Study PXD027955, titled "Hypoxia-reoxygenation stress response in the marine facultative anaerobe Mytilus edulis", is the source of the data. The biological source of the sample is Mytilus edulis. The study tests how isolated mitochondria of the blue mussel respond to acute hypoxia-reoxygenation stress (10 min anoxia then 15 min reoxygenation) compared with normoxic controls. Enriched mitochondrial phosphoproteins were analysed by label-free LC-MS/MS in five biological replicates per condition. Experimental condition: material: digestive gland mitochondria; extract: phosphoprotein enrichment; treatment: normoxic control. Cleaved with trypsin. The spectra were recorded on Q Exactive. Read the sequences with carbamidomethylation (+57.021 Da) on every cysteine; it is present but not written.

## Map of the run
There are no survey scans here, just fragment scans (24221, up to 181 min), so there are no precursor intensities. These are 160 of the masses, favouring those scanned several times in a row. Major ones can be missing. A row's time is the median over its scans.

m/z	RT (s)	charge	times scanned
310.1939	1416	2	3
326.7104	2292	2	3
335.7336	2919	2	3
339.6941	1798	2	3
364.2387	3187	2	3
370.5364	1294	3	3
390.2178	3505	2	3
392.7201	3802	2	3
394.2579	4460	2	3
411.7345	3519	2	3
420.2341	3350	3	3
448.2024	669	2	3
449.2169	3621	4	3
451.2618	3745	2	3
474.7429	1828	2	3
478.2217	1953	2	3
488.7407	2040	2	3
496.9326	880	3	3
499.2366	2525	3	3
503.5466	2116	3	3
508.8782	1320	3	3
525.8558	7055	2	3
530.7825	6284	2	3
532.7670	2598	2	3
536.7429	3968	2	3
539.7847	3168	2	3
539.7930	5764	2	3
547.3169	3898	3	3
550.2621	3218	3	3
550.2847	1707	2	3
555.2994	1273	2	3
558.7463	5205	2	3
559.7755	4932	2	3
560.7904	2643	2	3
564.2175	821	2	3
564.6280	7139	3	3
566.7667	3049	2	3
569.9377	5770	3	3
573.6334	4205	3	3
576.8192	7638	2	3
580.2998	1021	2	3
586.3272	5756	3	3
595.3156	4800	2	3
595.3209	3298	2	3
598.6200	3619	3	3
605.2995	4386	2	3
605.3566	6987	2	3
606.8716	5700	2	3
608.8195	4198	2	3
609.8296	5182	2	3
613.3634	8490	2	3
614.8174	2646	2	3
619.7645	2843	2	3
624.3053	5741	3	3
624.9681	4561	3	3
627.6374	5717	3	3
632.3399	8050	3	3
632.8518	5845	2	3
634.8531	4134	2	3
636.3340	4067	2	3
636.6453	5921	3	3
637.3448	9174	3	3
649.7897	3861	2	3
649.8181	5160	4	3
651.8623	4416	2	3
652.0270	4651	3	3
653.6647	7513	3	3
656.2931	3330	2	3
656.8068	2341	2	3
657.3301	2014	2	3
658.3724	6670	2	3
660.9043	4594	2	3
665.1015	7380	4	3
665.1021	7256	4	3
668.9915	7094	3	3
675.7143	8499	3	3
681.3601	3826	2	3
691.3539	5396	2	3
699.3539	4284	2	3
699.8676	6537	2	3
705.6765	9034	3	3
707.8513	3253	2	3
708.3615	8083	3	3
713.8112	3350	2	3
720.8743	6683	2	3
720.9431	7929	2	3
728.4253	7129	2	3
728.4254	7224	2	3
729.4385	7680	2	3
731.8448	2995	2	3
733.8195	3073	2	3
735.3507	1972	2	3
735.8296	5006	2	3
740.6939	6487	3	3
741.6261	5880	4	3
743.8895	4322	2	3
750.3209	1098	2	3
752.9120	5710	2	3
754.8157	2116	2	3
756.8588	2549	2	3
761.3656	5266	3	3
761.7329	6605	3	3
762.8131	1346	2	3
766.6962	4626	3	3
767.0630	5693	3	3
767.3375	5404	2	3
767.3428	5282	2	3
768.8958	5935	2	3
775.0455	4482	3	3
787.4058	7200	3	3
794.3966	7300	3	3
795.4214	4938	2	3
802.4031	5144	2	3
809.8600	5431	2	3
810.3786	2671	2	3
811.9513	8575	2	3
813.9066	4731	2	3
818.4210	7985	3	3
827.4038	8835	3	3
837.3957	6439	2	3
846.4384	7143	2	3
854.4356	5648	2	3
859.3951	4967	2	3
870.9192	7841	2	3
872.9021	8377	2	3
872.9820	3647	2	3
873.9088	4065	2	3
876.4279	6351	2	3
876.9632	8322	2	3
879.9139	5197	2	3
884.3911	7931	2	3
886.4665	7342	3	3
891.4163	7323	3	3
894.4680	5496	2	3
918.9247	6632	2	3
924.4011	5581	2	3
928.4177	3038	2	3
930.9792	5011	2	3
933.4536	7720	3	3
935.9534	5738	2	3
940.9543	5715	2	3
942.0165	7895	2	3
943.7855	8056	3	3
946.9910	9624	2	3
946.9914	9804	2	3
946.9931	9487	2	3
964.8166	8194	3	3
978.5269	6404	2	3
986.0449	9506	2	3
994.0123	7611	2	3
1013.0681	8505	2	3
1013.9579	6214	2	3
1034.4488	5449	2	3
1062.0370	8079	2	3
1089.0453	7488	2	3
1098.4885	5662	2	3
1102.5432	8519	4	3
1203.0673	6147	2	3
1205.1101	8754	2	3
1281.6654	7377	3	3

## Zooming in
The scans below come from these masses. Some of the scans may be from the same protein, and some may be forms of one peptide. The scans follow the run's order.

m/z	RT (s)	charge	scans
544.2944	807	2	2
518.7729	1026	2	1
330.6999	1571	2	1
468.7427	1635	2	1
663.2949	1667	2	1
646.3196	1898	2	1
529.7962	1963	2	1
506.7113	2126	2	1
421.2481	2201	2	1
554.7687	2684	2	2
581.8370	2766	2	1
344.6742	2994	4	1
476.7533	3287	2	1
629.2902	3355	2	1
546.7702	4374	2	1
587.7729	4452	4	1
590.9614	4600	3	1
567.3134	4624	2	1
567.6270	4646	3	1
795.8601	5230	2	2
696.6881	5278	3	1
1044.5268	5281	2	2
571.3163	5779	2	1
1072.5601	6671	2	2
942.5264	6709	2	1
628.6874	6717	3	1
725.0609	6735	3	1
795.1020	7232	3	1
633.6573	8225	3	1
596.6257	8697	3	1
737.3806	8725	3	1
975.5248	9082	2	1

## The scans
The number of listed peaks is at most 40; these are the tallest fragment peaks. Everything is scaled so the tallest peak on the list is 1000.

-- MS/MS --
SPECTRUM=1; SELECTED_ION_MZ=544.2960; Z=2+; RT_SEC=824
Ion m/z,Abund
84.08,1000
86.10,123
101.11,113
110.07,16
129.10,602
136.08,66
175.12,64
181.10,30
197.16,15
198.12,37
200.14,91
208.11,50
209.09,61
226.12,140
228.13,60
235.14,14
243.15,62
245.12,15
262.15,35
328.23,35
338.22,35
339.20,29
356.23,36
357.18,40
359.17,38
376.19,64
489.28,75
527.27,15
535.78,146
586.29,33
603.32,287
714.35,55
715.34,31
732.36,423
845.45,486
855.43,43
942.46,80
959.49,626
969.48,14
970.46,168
Leading candidate: KNLNENLDK [0.50]
Protein: Uncharacterized protein (MEDL_69248, A0A8S3VMS0), if the peptide is right
Peaks accounted for: imm K-NH3 (84.08), y8 (959.49), y1-H2O (129.10), y7 (845.45), y6 (732.36), precursor-NH3^2 (535.78), b2-NH3 (226.12), imm L/I (86.10), a1 (101.11), NL-CO internal (200.14), y8-NH3 (942.46), y4 (489.28), b2 (243.15), NL internal (228.13), y6-H2O (714.35), b6^2 (357.18), b3 (356.23), b3-H2O (338.22), a3 (328.23), y6-NH3 (715.34), b3-NH3 (339.20)

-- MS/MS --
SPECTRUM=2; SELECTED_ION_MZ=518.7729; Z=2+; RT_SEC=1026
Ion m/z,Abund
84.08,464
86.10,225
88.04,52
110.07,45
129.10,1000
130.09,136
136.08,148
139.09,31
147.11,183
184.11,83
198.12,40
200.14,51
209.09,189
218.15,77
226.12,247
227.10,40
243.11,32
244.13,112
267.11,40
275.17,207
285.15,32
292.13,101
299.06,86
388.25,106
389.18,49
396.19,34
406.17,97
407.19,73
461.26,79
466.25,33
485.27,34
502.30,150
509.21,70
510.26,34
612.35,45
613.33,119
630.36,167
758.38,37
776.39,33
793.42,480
Leading candidate: DKYQNIGAK [0.99]
Protein: Heat shock protein 60 (MEDL_10529, A0A8S3QF81)
Peaks accounted for: y1-H2O (129.10), y7 (793.42), imm K-NH3 (84.08), b2-H2O (226.12), imm L/I (86.10), y3 (275.17), y1 (147.11), y6 (630.36), y5 (502.30), imm Y (136.08), y1-NH3 (130.09), y6-NH3 (613.33), b2 (244.13), y4 (388.25), YQ internal (292.13), YQN internal (406.17), y8^2 (461.26), y2 (218.15), b3 (407.19), a1 (88.04), y2-H2O (200.14), b3-H2O (389.18), b2-NH3 (227.10), y5-NH3 (485.27), precursor-NH3^2 (510.26), y7-NH3 (776.39), QN internal (243.11), NIG internal (285.15)

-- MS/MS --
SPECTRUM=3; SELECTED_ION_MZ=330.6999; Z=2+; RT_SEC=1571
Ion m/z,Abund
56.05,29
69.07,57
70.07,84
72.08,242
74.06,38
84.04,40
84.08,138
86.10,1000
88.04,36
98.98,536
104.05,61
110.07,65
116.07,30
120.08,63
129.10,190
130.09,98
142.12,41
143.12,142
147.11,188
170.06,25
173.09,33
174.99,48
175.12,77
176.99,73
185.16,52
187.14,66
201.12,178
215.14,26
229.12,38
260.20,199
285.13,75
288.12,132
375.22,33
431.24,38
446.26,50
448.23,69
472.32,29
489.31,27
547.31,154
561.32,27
Leading candidate: no confident match

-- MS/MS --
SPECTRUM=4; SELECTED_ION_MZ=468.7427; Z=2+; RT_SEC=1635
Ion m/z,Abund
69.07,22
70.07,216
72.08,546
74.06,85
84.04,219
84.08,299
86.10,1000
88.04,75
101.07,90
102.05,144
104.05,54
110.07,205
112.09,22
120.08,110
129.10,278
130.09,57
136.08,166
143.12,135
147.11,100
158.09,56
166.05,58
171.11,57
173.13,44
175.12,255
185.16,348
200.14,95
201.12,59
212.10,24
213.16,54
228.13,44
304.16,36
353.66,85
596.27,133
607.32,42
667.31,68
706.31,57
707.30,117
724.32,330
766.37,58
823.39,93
Leading candidate: IVQEYER [0.85]
Protein: a variant or close relative of STOM (MEDL_37492, A0A8S3T114)
Peaks accounted for: imm L/I (86.10), imm V (72.08), a2 (185.16), y5 (724.32), y1 (175.12), imm E-H2O (84.04), imm Y (136.08), imm E (102.05), y4 (596.27), y5-NH3 (707.30), VQ-CO internal (200.14), y6 (823.39), imm Q (101.07), y5-H2O^2 (353.66), y5-H2O (706.31), y1-NH3 (158.09), b2 (213.16), VQ internal (228.13), y2 (304.16), imm R-NH3 (112.09)

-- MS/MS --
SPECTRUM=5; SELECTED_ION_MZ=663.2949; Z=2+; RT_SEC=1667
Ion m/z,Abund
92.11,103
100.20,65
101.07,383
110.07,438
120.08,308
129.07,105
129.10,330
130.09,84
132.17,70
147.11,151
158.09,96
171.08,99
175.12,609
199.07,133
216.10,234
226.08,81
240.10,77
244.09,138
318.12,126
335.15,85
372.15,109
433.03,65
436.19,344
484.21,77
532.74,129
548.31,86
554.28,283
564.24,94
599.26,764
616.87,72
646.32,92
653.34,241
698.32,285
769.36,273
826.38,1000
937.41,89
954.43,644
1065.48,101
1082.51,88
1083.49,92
Leading candidate: NEQQGAVYTCR [0.90]
Protein: Ig-like domain-containing protein (MEDL_64408, A0A8S3VH54)
Peaks accounted for: y7 (826.38), y4 (599.26), y8 (954.43), y1 (175.12), imm Q (101.07), y3 (436.19), y5 (698.32), y6 (769.36), a2 (216.10), b2 (244.09), y9-H2O^2 (532.74), y2-NH3 (318.12), b3 (372.15), GA internal (129.07), y9-NH3 (1065.48), y1-NH3 (158.09), y8-NH3 (937.41), y9 (1082.51), y2 (335.15), b2-H2O (226.08)

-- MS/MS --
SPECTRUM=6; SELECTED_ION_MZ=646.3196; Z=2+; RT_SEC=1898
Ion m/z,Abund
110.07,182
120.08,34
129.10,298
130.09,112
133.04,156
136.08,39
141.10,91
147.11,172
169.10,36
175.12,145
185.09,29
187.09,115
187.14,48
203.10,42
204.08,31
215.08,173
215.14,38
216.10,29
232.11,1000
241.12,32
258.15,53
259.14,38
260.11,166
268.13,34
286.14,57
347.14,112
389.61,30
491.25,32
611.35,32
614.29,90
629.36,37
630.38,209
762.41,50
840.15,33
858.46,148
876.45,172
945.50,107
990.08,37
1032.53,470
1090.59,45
Leading candidate: CVSSGGNPTATLK [0.90]
Protein: Ig-like domain-containing protein (MEDL_64408, A0A8S3VH54)
Peaks accounted for: a2 (232.11), y11 (1032.53), y1-H2O (129.10), y6 (630.38), y1 (147.11), b2 (260.11), a1 (133.04), y9 (858.46), y1-NH3 (130.09), b3 (347.14), y10 (945.50), TL-CO internal (187.14), TL internal (215.14)

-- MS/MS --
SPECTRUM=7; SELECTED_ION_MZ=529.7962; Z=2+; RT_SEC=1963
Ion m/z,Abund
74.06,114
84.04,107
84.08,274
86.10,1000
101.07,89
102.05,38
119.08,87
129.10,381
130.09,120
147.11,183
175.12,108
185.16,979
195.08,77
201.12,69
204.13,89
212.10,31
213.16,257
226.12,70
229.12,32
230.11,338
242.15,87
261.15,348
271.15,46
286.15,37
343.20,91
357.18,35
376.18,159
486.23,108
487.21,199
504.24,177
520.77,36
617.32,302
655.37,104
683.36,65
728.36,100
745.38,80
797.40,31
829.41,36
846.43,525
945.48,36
Leading candidate: LVTQIQDNK [0.99]
Protein: TOM40 (MEDL_61883, A0A8S3UX57)
Peaks accounted for: imm L/I (86.10), a2 (185.16), y7 (846.43), y1-H2O (129.10), y2 (261.15), TQ internal (230.11), y5 (617.32), imm K-NH3 (84.08), b2 (213.16), y4-NH3 (487.21), y1 (147.11), y4 (504.24), y3 (376.18), y1-NH3 (130.09), imm T (74.06), y4-H2O (486.23), imm Q-NH3 (84.04), y6-NH3 (728.36), TQI internal (343.20), imm Q (101.07), QI internal (242.15), y6 (745.38), VT internal (201.12), IQD internal (357.18), TQ-H2O internal (212.10)

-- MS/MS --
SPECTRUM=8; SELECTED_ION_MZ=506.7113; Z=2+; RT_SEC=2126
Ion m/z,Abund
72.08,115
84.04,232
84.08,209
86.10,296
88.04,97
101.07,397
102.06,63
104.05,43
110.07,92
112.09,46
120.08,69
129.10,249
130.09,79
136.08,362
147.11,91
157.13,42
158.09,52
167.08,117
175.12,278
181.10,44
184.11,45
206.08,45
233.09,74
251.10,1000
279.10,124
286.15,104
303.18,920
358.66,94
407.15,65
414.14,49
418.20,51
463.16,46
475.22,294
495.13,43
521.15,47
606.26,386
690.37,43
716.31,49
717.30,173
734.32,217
Leading candidate: DYQMGDQR [0.99]
Protein: a variant or close relative of STOM (MEDL_37492, A0A8S3T114)
Peaks accounted for: a2 (251.10), y2 (303.18), imm Q (101.07), y5 (606.26), imm Y (136.08), y4 (475.22), y1 (175.12), imm Q-NH3 (84.04), y6 (734.32), y6-NH3 (717.30), b2 (279.10), y2-NH3 (286.15), a1 (88.04), y6-H2O^2 (358.66), b3 (407.15), y1-NH3 (158.09), y3 (418.20), y6-H2O (716.31), imm R-NH3 (112.09), imm M (104.05)

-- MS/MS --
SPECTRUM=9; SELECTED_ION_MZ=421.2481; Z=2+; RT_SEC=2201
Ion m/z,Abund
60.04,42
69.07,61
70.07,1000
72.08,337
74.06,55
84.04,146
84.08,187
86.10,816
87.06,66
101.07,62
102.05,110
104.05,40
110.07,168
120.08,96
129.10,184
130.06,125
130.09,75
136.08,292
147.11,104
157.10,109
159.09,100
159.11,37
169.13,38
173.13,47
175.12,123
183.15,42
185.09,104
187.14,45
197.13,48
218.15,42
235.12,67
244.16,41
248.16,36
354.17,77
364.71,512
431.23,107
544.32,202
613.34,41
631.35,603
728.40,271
Leading candidate: IPSLQQR [0.99]
Protein: NADH dehydrogenase [ubiquinone] 1 alpha subcomplex assembly factor 3 (MEDL_40076, A0A8S3T0F1)
Peaks accounted for: imm P (70.07), imm L/I (86.10), y5 (631.35), y6^2 (364.71), y6 (728.40), y4 (544.32), imm Q-NH3 (84.04), y1 (175.12), PS-CO internal (157.10), y3 (431.23), PS internal (185.09), imm Q (101.07), imm S (60.04), a2 (183.15), y5-H2O (613.34)

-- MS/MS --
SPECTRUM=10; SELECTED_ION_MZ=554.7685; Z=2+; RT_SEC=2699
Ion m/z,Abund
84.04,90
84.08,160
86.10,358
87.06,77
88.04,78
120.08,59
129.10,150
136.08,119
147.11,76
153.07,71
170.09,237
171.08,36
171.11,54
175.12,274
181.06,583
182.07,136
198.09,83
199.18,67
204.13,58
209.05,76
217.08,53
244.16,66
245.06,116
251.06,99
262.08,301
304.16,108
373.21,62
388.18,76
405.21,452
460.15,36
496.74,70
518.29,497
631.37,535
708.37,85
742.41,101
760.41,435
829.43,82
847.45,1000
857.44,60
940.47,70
Leading candidate: NM(ox)SELLTER [0.99]
Protein: STOM (MEDL_37492, A0A8S3T114)
Peaks accounted for: y7 (847.45), y5 (631.37), y4 (518.29), y3 (405.21), y6 (760.41), imm L/I (86.10), b2 (262.08), y1 (175.12), b2-NH3 (245.06), y2 (304.16), y6-H2O (742.41), imm E-H2O (84.04), b2-CH4SO (198.09), y7-H2O (829.43), a1 (87.06), y3-NH3 (388.18), SE internal (217.08), b4-H2O (460.15)

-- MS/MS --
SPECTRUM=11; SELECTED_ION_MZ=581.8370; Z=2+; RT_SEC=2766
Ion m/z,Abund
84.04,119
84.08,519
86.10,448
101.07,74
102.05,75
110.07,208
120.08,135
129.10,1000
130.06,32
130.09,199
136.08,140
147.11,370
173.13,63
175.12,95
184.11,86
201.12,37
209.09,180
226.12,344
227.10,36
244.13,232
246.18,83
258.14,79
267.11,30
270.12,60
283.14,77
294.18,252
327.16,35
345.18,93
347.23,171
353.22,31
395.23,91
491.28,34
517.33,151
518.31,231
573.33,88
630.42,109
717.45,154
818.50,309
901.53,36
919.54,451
Leading candidate: DKTTSLGITVK [0.99]
Protein: MAGUK p55 subfamily member 6,MAGUK p55 subfamily member 2 (MEDL_13447, A0A8S3QQ05)
Peaks accounted for: y1-H2O (129.10), imm K-NH3 (84.08), y9 (919.54), imm L/I (86.10), y1 (147.11), b2-H2O (226.12), y8 (818.50), b2 (244.13), y1-NH3 (130.09), y3 (347.23), y7 (717.45), y5 (517.33), y6 (630.42), b3 (345.18), precursor-NH3^2 (573.33), y2 (246.18), SLG internal (258.14), SL-CO internal (173.13), SL internal (201.12), b2-NH3 (227.10), y9-H2O (901.53), b3-H2O (327.16)

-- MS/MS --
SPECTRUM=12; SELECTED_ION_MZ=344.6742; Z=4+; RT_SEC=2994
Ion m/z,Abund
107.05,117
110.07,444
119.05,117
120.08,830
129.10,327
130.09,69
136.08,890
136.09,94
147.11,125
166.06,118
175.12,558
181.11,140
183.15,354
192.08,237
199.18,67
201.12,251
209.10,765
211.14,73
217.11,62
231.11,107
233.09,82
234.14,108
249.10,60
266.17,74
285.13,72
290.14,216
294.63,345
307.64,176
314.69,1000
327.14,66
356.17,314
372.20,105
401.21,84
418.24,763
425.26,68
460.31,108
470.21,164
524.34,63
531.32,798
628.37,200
Leading candidate: AHFNYDPLKDR [0.99]
Protein: MAGUK p55 subfamily member 6,MAGUK p55 subfamily member 2 (MEDL_13447, A0A8S3QQ05)
Peaks accounted for: y5^2 (314.69), imm Y (136.08), imm F (120.08), y4 (531.32), b2 (209.10), y3 (418.24), y1 (175.12), imm H (110.07), PL-CO internal (183.15), b3 (356.17), y2 (290.14), y5 (628.37), b4 (470.21), a2 (181.11), y6^2 (372.20), y3-NH3 (401.21), y4^2 (266.17), PL internal (211.14), HF internal (285.13)

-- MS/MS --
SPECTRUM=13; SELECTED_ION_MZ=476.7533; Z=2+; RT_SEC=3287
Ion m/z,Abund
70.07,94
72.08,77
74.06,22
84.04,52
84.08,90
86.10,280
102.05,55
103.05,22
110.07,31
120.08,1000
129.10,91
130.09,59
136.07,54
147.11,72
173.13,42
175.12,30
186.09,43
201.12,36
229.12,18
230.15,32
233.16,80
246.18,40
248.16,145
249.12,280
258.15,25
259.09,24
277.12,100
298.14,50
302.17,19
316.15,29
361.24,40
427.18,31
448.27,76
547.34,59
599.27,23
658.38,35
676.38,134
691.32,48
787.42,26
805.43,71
Leading candidate: FEEVSITK [0.99]
Protein: Heat shock protein 60 (MEDL_10529, A0A8S3QF81)
Peaks accounted for: imm F (120.08), imm L/I (86.10), a2 (249.12), y2 (248.16), y6 (676.38), b2 (277.12), y1-H2O (129.10), imm K-NH3 (84.08), imm V (72.08), y4 (448.27), y1 (147.11), y7 (805.43), y1-NH3 (130.09), y5 (547.34), imm E (102.05), imm E-H2O (84.04), EVS-H2O internal (298.14), SI-CO internal (173.13), y3 (361.24), SI internal (201.12), y6-H2O (658.38), y2-H2O (230.15), EVS internal (316.15), y7-H2O (787.42), EE internal (259.09), imm T (74.06), SIT internal (302.17), EV internal (229.12)

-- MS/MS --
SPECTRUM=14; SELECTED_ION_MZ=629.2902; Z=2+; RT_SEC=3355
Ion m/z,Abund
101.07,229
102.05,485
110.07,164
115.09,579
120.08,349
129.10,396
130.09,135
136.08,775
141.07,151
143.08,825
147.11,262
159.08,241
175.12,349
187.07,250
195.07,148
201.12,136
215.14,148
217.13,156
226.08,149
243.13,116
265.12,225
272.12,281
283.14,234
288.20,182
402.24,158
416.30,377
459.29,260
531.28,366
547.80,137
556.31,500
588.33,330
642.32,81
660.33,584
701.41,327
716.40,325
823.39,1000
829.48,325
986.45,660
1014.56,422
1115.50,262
Leading candidate: AAEYYEENLR [0.99]
Protein: GPSM2 (MEDL_8207, A0A8S3QCM1)
Peaks accounted for: y6 (823.39), b2 (143.08), imm Y (136.08), y7 (986.45), y5 (660.33), a2 (115.09), imm E (102.05), y4 (531.28), y1 (175.12), b3 (272.12), y8 (1115.50), y2 (288.20), y3 (402.24), y5-H2O (642.32)

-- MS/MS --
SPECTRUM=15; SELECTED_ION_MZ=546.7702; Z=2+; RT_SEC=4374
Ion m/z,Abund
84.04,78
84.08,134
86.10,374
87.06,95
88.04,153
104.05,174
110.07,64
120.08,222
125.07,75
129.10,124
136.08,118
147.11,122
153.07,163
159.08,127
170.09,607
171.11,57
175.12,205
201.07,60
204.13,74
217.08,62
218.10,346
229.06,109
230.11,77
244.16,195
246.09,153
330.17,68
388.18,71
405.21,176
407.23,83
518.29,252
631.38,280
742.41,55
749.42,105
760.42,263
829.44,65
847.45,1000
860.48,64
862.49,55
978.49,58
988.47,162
Compared with scan 10, the neutral mass is about 16.00 Da lighter. The peaks in common include scan 10's y1, y3, y4, y5, y6 and y7. Shifted by that mass: scan 10's b2 to 246.09.
Leading candidate: NMSELLTER [0.99]
Protein: STOM (MEDL_37492, A0A8S3T114)
Peaks accounted for: y7 (847.45), imm L/I (86.10), a2 (218.10), y5 (631.38), y6 (760.42), y4 (518.29), y1 (175.12), y3 (405.21), imm M (104.05), b2 (246.09), b2-NH3 (229.06), a1 (87.06), imm E-H2O (84.04), y3-NH3 (388.18), SEL internal (330.17), y7-H2O (829.44), SE internal (217.08), y8 (978.49), y6-H2O (742.41)

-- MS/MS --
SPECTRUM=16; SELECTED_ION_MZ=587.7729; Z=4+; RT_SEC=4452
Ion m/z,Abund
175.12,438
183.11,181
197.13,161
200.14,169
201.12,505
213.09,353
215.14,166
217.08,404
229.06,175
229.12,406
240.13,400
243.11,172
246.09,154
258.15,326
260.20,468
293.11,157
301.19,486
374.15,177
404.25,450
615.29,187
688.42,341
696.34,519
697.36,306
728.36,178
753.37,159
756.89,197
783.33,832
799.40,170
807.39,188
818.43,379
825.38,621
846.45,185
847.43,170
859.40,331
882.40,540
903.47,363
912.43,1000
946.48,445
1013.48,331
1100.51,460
Leading candidate: MNQIKDEIEM(ox)STSEYEKEK [0.99]
Protein: Heat shock protein 60 (MEDL_10529, A0A8S3QF81)
Peaks accounted for: y7 (912.43), y9 (1100.51), y3 (404.25), b7 (859.40), y8 (1013.48), y2-H2O (258.15), y6-H2O (807.39), b3 (374.15), b2-NH3 (229.06), b2 (246.09)

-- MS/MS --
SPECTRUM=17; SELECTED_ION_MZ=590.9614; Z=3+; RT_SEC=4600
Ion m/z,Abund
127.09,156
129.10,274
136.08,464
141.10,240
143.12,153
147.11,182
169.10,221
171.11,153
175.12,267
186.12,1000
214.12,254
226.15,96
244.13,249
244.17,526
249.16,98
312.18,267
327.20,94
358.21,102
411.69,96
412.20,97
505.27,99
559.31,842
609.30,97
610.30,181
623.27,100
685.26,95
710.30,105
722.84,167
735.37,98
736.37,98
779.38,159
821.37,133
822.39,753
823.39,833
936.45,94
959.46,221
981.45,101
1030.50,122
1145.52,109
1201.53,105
Leading candidate: NVLGLEDAHSTEFNPK [0.99]
Protein: CTP synthase (MEDL_62111, A0A8S3V6Z6)
Peaks accounted for: a2 (186.12), y2 (244.17), y1-H2O (129.10), b2 (214.12), y8 (959.46), y1 (147.11), y13^2 (722.84), y14^2 (779.38), LG internal (171.11), LG-CO internal (143.12), y9 (1030.50), y10 (1145.52), y3 (358.21), y4 (505.27), y6 (735.37), y2-H2O (226.15), b3 (327.20)

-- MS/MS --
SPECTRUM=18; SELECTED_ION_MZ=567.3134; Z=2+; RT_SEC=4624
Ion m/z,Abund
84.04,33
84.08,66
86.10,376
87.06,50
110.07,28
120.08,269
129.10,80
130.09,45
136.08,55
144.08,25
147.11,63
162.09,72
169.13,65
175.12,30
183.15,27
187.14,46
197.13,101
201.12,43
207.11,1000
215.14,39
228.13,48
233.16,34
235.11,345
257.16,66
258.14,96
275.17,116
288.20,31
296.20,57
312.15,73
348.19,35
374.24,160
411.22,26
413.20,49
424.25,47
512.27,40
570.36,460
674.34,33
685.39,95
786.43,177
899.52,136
Leading candidate: SFLTDPVVQK [0.99]
Protein: MAGUK p55 subfamily member 6,MAGUK p55 subfamily member 2 (MEDL_13447, A0A8S3QQ05)
Peaks accounted for: a2 (207.11), y5 (570.36), imm L/I (86.10), b2 (235.11), imm F (120.08), y7 (786.43), y3 (374.24), y8 (899.52), y2 (275.17), PV internal (197.13), y2-NH3 (258.14), y6 (685.39), y1-H2O (129.10), DPV internal (312.15), imm K-NH3 (84.08), y2-H2O (257.16), PV-CO internal (169.13), y1 (147.11), PVV internal (296.20), TDPV internal (413.20), VQ internal (228.13), PVVQ internal (424.25), LT-CO internal (187.14), y1-NH3 (130.09), LT internal (215.14), b3 (348.19), imm Q-NH3 (84.04), DPVV internal (411.22)

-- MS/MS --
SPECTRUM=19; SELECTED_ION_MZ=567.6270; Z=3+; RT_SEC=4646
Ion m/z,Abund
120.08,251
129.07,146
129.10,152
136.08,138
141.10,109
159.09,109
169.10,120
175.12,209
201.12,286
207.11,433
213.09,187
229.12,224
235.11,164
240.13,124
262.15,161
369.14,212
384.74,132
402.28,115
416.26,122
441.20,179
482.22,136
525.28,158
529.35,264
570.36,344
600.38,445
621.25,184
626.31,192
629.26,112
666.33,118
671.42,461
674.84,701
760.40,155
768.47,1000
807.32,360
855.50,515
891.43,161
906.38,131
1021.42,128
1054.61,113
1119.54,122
Leading candidate: EAADIM(ox)AQSPAAIQLR [0.99]
Protein: STOM (MEDL_37492, A0A8S3T114)
Peaks accounted for: y7 (768.47), y8 (855.50), y6 (671.42), y5 (600.38), y4 (529.35), b4-H2O (369.14), y1 (175.12), b5-H2O (482.22), y7^2 (384.74), PAA internal (240.13), y3 (416.26), y10 (1054.61), b6-H2O (629.26)

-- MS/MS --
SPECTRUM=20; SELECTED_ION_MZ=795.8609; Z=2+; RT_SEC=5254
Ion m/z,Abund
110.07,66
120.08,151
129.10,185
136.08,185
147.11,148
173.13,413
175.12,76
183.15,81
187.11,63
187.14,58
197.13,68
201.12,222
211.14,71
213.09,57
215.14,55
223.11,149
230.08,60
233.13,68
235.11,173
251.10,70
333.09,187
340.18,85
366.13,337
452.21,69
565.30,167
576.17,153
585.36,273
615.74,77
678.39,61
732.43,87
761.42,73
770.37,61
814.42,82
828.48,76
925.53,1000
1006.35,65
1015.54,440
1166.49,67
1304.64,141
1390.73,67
Leading candidate: CGDQDPGEFPLEVK [0.90]
Protein: GPSM2 (MEDL_8207, A0A8S3QCM1)
Peaks accounted for: y9 (1015.54), y5 (585.36), b3 (333.09), y1-H2O (129.10), b5 (576.17), imm F (120.08), y1 (147.11), y6 (732.43), PLE internal (340.18), b9 (1006.35)

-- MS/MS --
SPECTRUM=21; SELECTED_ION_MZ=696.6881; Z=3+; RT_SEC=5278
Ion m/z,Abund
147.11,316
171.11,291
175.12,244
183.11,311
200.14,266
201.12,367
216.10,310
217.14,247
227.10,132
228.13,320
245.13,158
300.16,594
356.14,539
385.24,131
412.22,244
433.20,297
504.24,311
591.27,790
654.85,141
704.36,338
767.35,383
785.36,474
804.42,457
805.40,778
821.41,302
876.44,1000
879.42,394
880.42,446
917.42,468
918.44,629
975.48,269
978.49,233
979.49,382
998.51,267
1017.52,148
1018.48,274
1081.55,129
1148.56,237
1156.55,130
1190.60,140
Leading candidate: QVTTPEEISQVATISANGDK [0.99]
Protein: Heat shock protein 60 (MEDL_10529, A0A8S3QF81)
Peaks accounted for: y9 (876.44), y6 (591.27), y8 (805.40), TTP internal (300.16), PEE internal (356.14), b7 (785.36), b7-H2O (767.35), VT internal (201.12), y7 (704.36), b2 (228.13), y1 (147.11), y5 (504.24), VT-H2O internal (183.11), SQ internal (216.10), y4 (433.20), VA internal (171.11), a2 (200.14), b4-H2O (412.22), y12 (1190.60), PE internal (227.10), VATI internal (385.24)

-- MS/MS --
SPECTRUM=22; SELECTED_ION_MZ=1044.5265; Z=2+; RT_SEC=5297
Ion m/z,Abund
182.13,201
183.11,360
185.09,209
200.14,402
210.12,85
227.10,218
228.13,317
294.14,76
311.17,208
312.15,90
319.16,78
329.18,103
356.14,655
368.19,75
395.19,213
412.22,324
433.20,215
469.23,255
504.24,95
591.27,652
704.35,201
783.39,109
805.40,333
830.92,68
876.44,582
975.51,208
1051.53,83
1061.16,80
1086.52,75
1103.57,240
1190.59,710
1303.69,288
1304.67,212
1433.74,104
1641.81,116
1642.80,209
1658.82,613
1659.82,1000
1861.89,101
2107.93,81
Same neutral mass as scan 21, in a different charge state and at about the same time. The peaks in common include scan 21's b2, y4, y5, y6, y7, y8, y9 and y12.
Leading candidate: QVTTPEEISQVATISANGDK [0.99]
Protein: Heat shock protein 60 (MEDL_10529, A0A8S3QF81)
Peaks accounted for: y16 isotope (1659.82), y12 (1190.59), PEE internal (356.14), y6 (591.27), y16 (1658.82), y9 (876.44), a2 (200.14), y8 (805.40), b4-H2O (412.22), b2 (228.13), y13 (1303.69), PEEI internal (469.23), y11 (1103.57), PE internal (227.10), y4 (433.20), y16-NH3 isotope (1642.80), b3-H2O (311.17), y10 (975.51), y7 (704.35), y16-NH3 (1641.81), b3 (329.18), y5 (504.24), b3-NH3 (312.15), b2-H2O (210.12), y3 (319.16), y11-NH3 (1086.52)

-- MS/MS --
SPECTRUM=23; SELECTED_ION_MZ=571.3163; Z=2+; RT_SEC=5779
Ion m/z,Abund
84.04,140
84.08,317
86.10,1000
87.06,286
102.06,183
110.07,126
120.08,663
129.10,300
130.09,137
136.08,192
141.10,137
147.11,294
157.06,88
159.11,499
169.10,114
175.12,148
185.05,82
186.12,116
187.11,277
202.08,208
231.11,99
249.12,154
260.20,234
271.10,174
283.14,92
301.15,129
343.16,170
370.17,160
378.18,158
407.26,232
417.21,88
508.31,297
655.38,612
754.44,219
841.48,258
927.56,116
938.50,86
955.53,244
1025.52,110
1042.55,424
Leading candidate: VSNSVFTFLK [0.99]
Protein: NADH dehydrogenase [ubiquinone] 1 alpha subcomplex assembly factor 3 (MEDL_40076, A0A8S3T0F1)
Peaks accounted for: imm L/I (86.10), imm F (120.08), y5 (655.38), a2 (159.11), y9 (1042.55), imm K-NH3 (84.08), y1-H2O (129.10), y4 (508.31), y1 (147.11), imm N (87.06), b2 (187.11), y7 (841.48), y8 (955.53), y2 (260.20), y3 (407.26), y6 (754.44), SN internal (202.08), b4-H2O (370.17), FT internal (249.12), y1-NH3 (130.09), b3 (301.15), b2-H2O (169.10), y9-NH3 (1025.52), FT-H2O internal (231.11), b3-H2O (283.14), y8-NH3 (938.50)

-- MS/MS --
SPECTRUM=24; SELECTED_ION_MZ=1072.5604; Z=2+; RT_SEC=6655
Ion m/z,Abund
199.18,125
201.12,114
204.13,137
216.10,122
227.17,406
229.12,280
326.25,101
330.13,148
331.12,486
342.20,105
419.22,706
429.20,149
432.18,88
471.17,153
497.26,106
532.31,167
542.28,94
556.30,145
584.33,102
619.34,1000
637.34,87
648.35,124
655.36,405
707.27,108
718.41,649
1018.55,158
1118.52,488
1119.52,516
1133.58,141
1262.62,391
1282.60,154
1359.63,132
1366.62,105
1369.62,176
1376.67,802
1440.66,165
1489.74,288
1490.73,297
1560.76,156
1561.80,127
Leading candidate: unassigned

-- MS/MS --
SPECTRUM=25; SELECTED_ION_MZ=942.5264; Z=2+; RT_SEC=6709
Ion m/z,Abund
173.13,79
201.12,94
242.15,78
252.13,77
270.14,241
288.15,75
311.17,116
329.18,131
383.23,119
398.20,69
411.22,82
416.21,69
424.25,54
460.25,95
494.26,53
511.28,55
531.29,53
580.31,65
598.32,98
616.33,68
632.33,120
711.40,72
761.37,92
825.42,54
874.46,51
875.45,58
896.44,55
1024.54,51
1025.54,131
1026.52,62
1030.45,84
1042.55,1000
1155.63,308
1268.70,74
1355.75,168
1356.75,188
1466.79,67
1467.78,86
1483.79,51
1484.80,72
Leading candidate: ISSIQSIIPALETANQAK [0.99]
Protein: Heat shock protein 60 (MEDL_10529, A0A8S3QF81)
Peaks accounted for: y10 (1042.55), y11 (1155.63), b3-H2O (270.14), y13 isotope (1356.75), y13 (1355.75), y3-NH3 (329.18), y6 (632.33), b4-H2O (383.23), b6-H2O (598.32), y4 (460.25), b2 (201.12), y7 (761.37), PALE internal (411.22), a2 (173.13), IQ internal (242.15), b3 (288.15), y12 (1268.70), b7-H2O (711.40), SSIQ internal (416.21), b6 (616.33), y14-NH3 (1466.79), b5-H2O (511.28), y5 (531.29), y8 (874.46), y10-H2O (1024.54)

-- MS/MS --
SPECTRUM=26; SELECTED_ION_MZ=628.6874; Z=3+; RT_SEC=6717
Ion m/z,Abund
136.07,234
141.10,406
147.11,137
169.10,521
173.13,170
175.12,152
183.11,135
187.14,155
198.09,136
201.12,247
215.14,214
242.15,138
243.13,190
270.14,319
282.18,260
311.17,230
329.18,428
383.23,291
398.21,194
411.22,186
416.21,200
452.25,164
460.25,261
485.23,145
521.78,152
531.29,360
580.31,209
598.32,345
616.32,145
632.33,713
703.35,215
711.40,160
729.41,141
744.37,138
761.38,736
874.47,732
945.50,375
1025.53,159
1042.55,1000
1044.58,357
The same neutral mass as scan 25, at another charge and at about the same time. Shared peaks include that scan's b2, b6, y4, y5, y6, y7, y8 and y10.
Leading candidate: ISSIQSIIPALETANQAK [0.99]
Protein: Heat shock protein 60 (MEDL_10529, A0A8S3QF81)
Peaks accounted for: y10 (1042.55), y7 (761.38), y8 (874.47), y6 (632.33), PA internal (169.10), y3-NH3 (329.18), PA-CO internal (141.10), y9 (945.50), y5 (531.29), b6-H2O (598.32), b3-H2O (270.14), b4-H2O (383.23), y4 (460.25), IPA internal (282.18), b2 (201.12), LE-CO internal (215.14), SSIQ internal (416.21), LE internal (243.13), PALE internal (411.22), a2 (173.13), b7-H2O (711.40), y10-NH3 (1025.53), y10^2 (521.78), b6 (616.32), b7 (729.41), IQ internal (242.15), y1 (147.11), b2-H2O (183.11)

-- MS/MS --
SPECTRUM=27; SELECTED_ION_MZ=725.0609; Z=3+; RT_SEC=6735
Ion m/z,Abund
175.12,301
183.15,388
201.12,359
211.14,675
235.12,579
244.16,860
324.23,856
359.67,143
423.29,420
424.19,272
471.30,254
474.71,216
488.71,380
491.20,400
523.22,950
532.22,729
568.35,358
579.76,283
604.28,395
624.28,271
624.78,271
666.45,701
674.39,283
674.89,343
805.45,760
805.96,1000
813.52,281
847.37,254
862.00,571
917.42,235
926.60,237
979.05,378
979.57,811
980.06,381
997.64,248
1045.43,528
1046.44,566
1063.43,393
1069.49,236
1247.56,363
Leading candidate: SHEHINEESLALFPLLVPK [0.99]
Protein: NADH dehydrogenase [ubiquinone] 1 alpha subcomplex assembly factor 3 (MEDL_40076, A0A8S3T0F1)
Peaks accounted for: b9-H2O^2 (523.22), y2 (244.16), PLL internal (324.23), b9^2 (532.22), y6 (666.45), PL internal (211.14), b9-H2O isotope (1046.44), b9-H2O (1045.43), PLLV internal (423.29), b4 (491.20), b5 (604.28), b9 (1063.43), PL-CO internal (183.15), b8^2 (488.71), b11 (1247.56), SL internal (201.12), b10-H2O^2 (579.76), y7 (813.52), b7^2 (424.19), b11^2 isotope (624.78), b11^2 (624.28), b7 (847.37), LFPL internal (471.30), y9 (997.64), y8 (926.60), b6^2 (359.67)

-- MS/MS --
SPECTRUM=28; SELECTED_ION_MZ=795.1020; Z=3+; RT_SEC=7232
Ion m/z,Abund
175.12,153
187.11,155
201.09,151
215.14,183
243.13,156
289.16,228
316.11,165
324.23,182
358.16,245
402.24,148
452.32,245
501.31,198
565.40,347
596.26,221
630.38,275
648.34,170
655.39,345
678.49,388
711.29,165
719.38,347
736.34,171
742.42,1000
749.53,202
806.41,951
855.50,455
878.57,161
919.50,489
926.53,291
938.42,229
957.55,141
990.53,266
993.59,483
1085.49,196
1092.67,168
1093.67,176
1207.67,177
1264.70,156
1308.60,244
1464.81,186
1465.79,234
Leading candidate: KPLLIIAEDVDGEALSAM(ox)VLNR [0.99]
Protein: Heat shock protein 60 (MEDL_10529, A0A8S3QF81)
Peaks accounted for: y7-CH4SO (742.42), y7 (806.41), y8 (919.50), b9 (993.59), y8-CH4SO (855.50), b6 (678.49), y6 (719.38), b5 (565.40), y6-CH4SO (655.39), y9-CH4SO (926.53), y9 (990.53), b4 (452.32), y2 (289.16), b7 (749.53), y4 (501.31), b14 (1464.81), PLL internal (324.23), b11 (1207.67), b10 isotope (1093.67), y5 (648.34), b10 (1092.67), AED internal (316.11), b8 (878.57), b12 (1264.70), y1 (175.12), AE internal (201.09), y3 (402.24)

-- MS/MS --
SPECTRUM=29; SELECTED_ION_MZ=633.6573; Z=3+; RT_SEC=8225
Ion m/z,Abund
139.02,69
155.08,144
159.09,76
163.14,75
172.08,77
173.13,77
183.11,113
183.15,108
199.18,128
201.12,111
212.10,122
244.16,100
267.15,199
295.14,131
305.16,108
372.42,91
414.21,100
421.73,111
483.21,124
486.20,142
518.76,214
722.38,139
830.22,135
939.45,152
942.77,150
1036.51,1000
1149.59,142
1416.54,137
Leading candidate: GPGMFFILPCLDEFKK [0.90]
Protein: STOM (MEDL_37492, A0A8S3T114)
Peaks accounted for: y8 (1036.51), y8^2 (518.76), FF-CO internal (267.15), y7 (939.45), b2 (155.08), PCLD internal (486.20), y9 (1149.59), FF internal (295.14), b3 (212.10)

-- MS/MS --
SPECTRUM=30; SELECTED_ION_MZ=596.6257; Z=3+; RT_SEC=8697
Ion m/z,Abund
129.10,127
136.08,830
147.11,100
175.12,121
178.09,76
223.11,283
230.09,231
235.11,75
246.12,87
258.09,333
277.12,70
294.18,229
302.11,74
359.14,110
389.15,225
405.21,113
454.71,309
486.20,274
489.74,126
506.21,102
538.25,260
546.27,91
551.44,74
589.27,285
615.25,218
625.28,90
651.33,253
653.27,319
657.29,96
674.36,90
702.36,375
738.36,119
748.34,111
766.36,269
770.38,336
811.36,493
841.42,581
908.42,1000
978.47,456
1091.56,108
Leading candidate: GPGM(ox)FFILPCLDEFK as its M+1 isotope [0.80]; GP(ox)GMFFILPCLDEFK as its M+1 isotope [0.15]
Protein: STOM (MEDL_37492, A0A8S3T114)
Fragments explained for the leading candidate: y7 (908.42), y6 (811.36), b7-CH4SO (702.36), b6 (653.27), y7^2 (454.71), b6-CH4SO (589.27), PCLD internal (486.20), b7 (766.36), y4 (538.25), y5 (651.33), y2 (294.18), CLD internal (389.15), y1-H2O (129.10), a7 (738.36), y3-H2O (405.21), b7-H2O (748.34), b4 (359.14), b5 (506.21), y1 (147.11), a6 (625.28), PGM(ox) internal (302.11)

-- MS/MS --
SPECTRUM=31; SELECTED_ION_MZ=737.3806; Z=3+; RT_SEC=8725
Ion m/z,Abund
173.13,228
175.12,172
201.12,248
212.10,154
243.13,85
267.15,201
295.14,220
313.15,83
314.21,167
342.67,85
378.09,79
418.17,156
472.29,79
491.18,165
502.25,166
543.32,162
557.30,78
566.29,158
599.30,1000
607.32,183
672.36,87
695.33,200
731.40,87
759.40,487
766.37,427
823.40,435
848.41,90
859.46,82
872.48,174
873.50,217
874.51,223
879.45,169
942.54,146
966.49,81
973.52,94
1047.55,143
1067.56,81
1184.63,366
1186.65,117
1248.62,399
Leading candidate: unidentified

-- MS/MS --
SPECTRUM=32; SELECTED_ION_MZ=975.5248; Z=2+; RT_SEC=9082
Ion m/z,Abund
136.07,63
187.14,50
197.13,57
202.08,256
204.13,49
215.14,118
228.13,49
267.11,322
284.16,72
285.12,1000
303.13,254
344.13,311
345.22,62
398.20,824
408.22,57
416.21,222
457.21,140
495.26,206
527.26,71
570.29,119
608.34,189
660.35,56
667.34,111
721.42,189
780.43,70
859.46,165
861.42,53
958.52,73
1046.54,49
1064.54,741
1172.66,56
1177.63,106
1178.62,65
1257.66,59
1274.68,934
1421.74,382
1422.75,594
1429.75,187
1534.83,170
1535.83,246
Leading candidate: NSTIIFPLPMDLLSGFGK [0.99]
Protein: STOM (MEDL_37492, A0A8S3T114)
Peaks accounted for: b3-H2O (285.12), y12 (1274.68), b4-H2O (398.20), y10 (1064.54), y13 isotope (1422.75), y13 (1421.74), PMD internal (344.13), b2 (202.08), b3 (303.13), y14 isotope (1535.83), b4 (416.21), y5 (495.26), y6 (608.34), y7 (721.42), y14 (1534.83), LPMD internal (457.21), PMDLL internal (570.29), TI internal (215.14), PLPMDL internal (667.34), y11 (1177.63), y12-NH3 (1257.66), TI-H2O internal (197.13), y4 (408.22), TI-CO internal (187.14), y10-H2O (1046.54), y2 (204.13)

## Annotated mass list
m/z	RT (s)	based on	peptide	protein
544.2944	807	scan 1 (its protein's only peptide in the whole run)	KNLNENLDK (only a guess)	Uncharacterized protein (A0A8S3VMS0), if the peptide is right (rests on one peptide)
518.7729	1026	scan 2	DKYQNIGAK	Heat shock protein 60 (A0A8S3QF81)
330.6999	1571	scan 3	not assigned	-
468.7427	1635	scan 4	IVQEYER	a variant or close relative of STOM (A0A8S3T114)
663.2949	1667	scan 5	NEQQGAVYTCR	Ig-like domain-containing protein (A0A8S3VH54)
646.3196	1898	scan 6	CVSSGGNPTATLK	Ig-like domain-containing protein (A0A8S3VH54)
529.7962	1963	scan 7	LVTQIQDNK	TOM40 (A0A8S3UX57)
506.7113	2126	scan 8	DYQMGDQR	a variant or close relative of STOM (A0A8S3T114)
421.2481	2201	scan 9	IPSLQQR	NADH dehydrogenase [ubiquinone] 1 alpha subcomplex assembly factor 3 (A0A8S3T0F1)
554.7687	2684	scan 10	NM(ox)SELLTER	STOM (A0A8S3T114)
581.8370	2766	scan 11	DKTTSLGITVK	MAGUK p55 subfamily member 6,MAGUK p55 subfamily member 2 (A0A8S3QQ05)
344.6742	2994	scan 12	AHFNYDPLKDR	MAGUK p55 subfamily member 6,MAGUK p55 subfamily member 2 (A0A8S3QQ05)
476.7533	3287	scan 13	FEEVSITK	Heat shock protein 60 (A0A8S3QF81)
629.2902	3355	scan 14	AAEYYEENLR	GPSM2 (A0A8S3QCM1)
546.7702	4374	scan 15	NMSELLTER	STOM (A0A8S3T114)
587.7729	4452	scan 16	MNQIKDEIEM(ox)STSEYEKEK	Heat shock protein 60 (A0A8S3QF81)
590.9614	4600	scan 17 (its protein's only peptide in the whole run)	NVLGLEDAHSTEFNPK	CTP synthase (A0A8S3V6Z6) (rests on one peptide)
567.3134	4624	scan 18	SFLTDPVVQK	MAGUK p55 subfamily member 6,MAGUK p55 subfamily member 2 (A0A8S3QQ05)
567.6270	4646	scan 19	EAADIM(ox)AQSPAAIQLR	STOM (A0A8S3T114)
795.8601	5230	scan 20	CGDQDPGEFPLEVK	GPSM2 (A0A8S3QCM1)
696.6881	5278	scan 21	QVTTPEEISQVATISANGDK	Heat shock protein 60 (A0A8S3QF81)
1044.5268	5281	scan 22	QVTTPEEISQVATISANGDK	Heat shock protein 60 (A0A8S3QF81)
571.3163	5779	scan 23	VSNSVFTFLK	NADH dehydrogenase [ubiquinone] 1 alpha subcomplex assembly factor 3 (A0A8S3T0F1)
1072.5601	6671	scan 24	not assigned	-
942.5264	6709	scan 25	ISSIQSIIPALETANQAK	Heat shock protein 60 (A0A8S3QF81)
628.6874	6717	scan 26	ISSIQSIIPALETANQAK	Heat shock protein 60 (A0A8S3QF81)
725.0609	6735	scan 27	SHEHINEESLALFPLLVPK	NADH dehydrogenase [ubiquinone] 1 alpha subcomplex assembly factor 3 (A0A8S3T0F1)
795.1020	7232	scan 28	KPLLIIAEDVDGEALSAM(ox)VLNR	Heat shock protein 60 (A0A8S3QF81)
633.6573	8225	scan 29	GPGMFFILPCLDEFKK	STOM (A0A8S3T114)
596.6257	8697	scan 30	GPGM(ox)FFILPCLDEFK as its M+1 isotope (site uncertain)	STOM (A0A8S3T114)
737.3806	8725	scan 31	not assigned	-
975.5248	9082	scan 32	NSTIIFPLPMDLLSGFGK	STOM (A0A8S3T114)

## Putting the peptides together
- Scans 2, 13, 16, 21, 22, 25, 26 and 28: 6 peptides of Heat shock protein 60 (MEDL_10529, A0A8S3QF81). These scans cover residues 111-119, 184-203, 274-313, 368-375 and 394-412 of its 602 residues.
- Scans 4, 8, 10, 15, 19, 29, 30 and 32: 7 peptides of STOM (MEDL_37492, A0A8S3T114) or of its close relatives.
- Scans 5 and 6: 2 peptides of Ig-like domain-containing protein (MEDL_64408, A0A8S3VH54). These scans cover residues 203-213 and 454-466 of its 819 residues.
- Scans 9, 23 and 27: 3 peptides of NADH dehydrogenase [ubiquinone] 1 alpha subcomplex assembly factor 3 (MEDL_40076, A0A8S3T0F1). These scans cover residues 84-102, 117-126 and 229-235 of its 265 residues.
- Scans 11, 12 and 18: 3 peptides of MAGUK p55 subfamily member 6,MAGUK p55 subfamily member 2 (MEDL_13447, A0A8S3QQ05). These scans cover residues 42-51, 152-162 and 238-248 of its 569 residues.
- Scans 14 and 20: 2 peptides of GPSM2 (MEDL_8207, A0A8S3QCM1). These scans cover residues 128-141 and 147-156 of its 537 residues.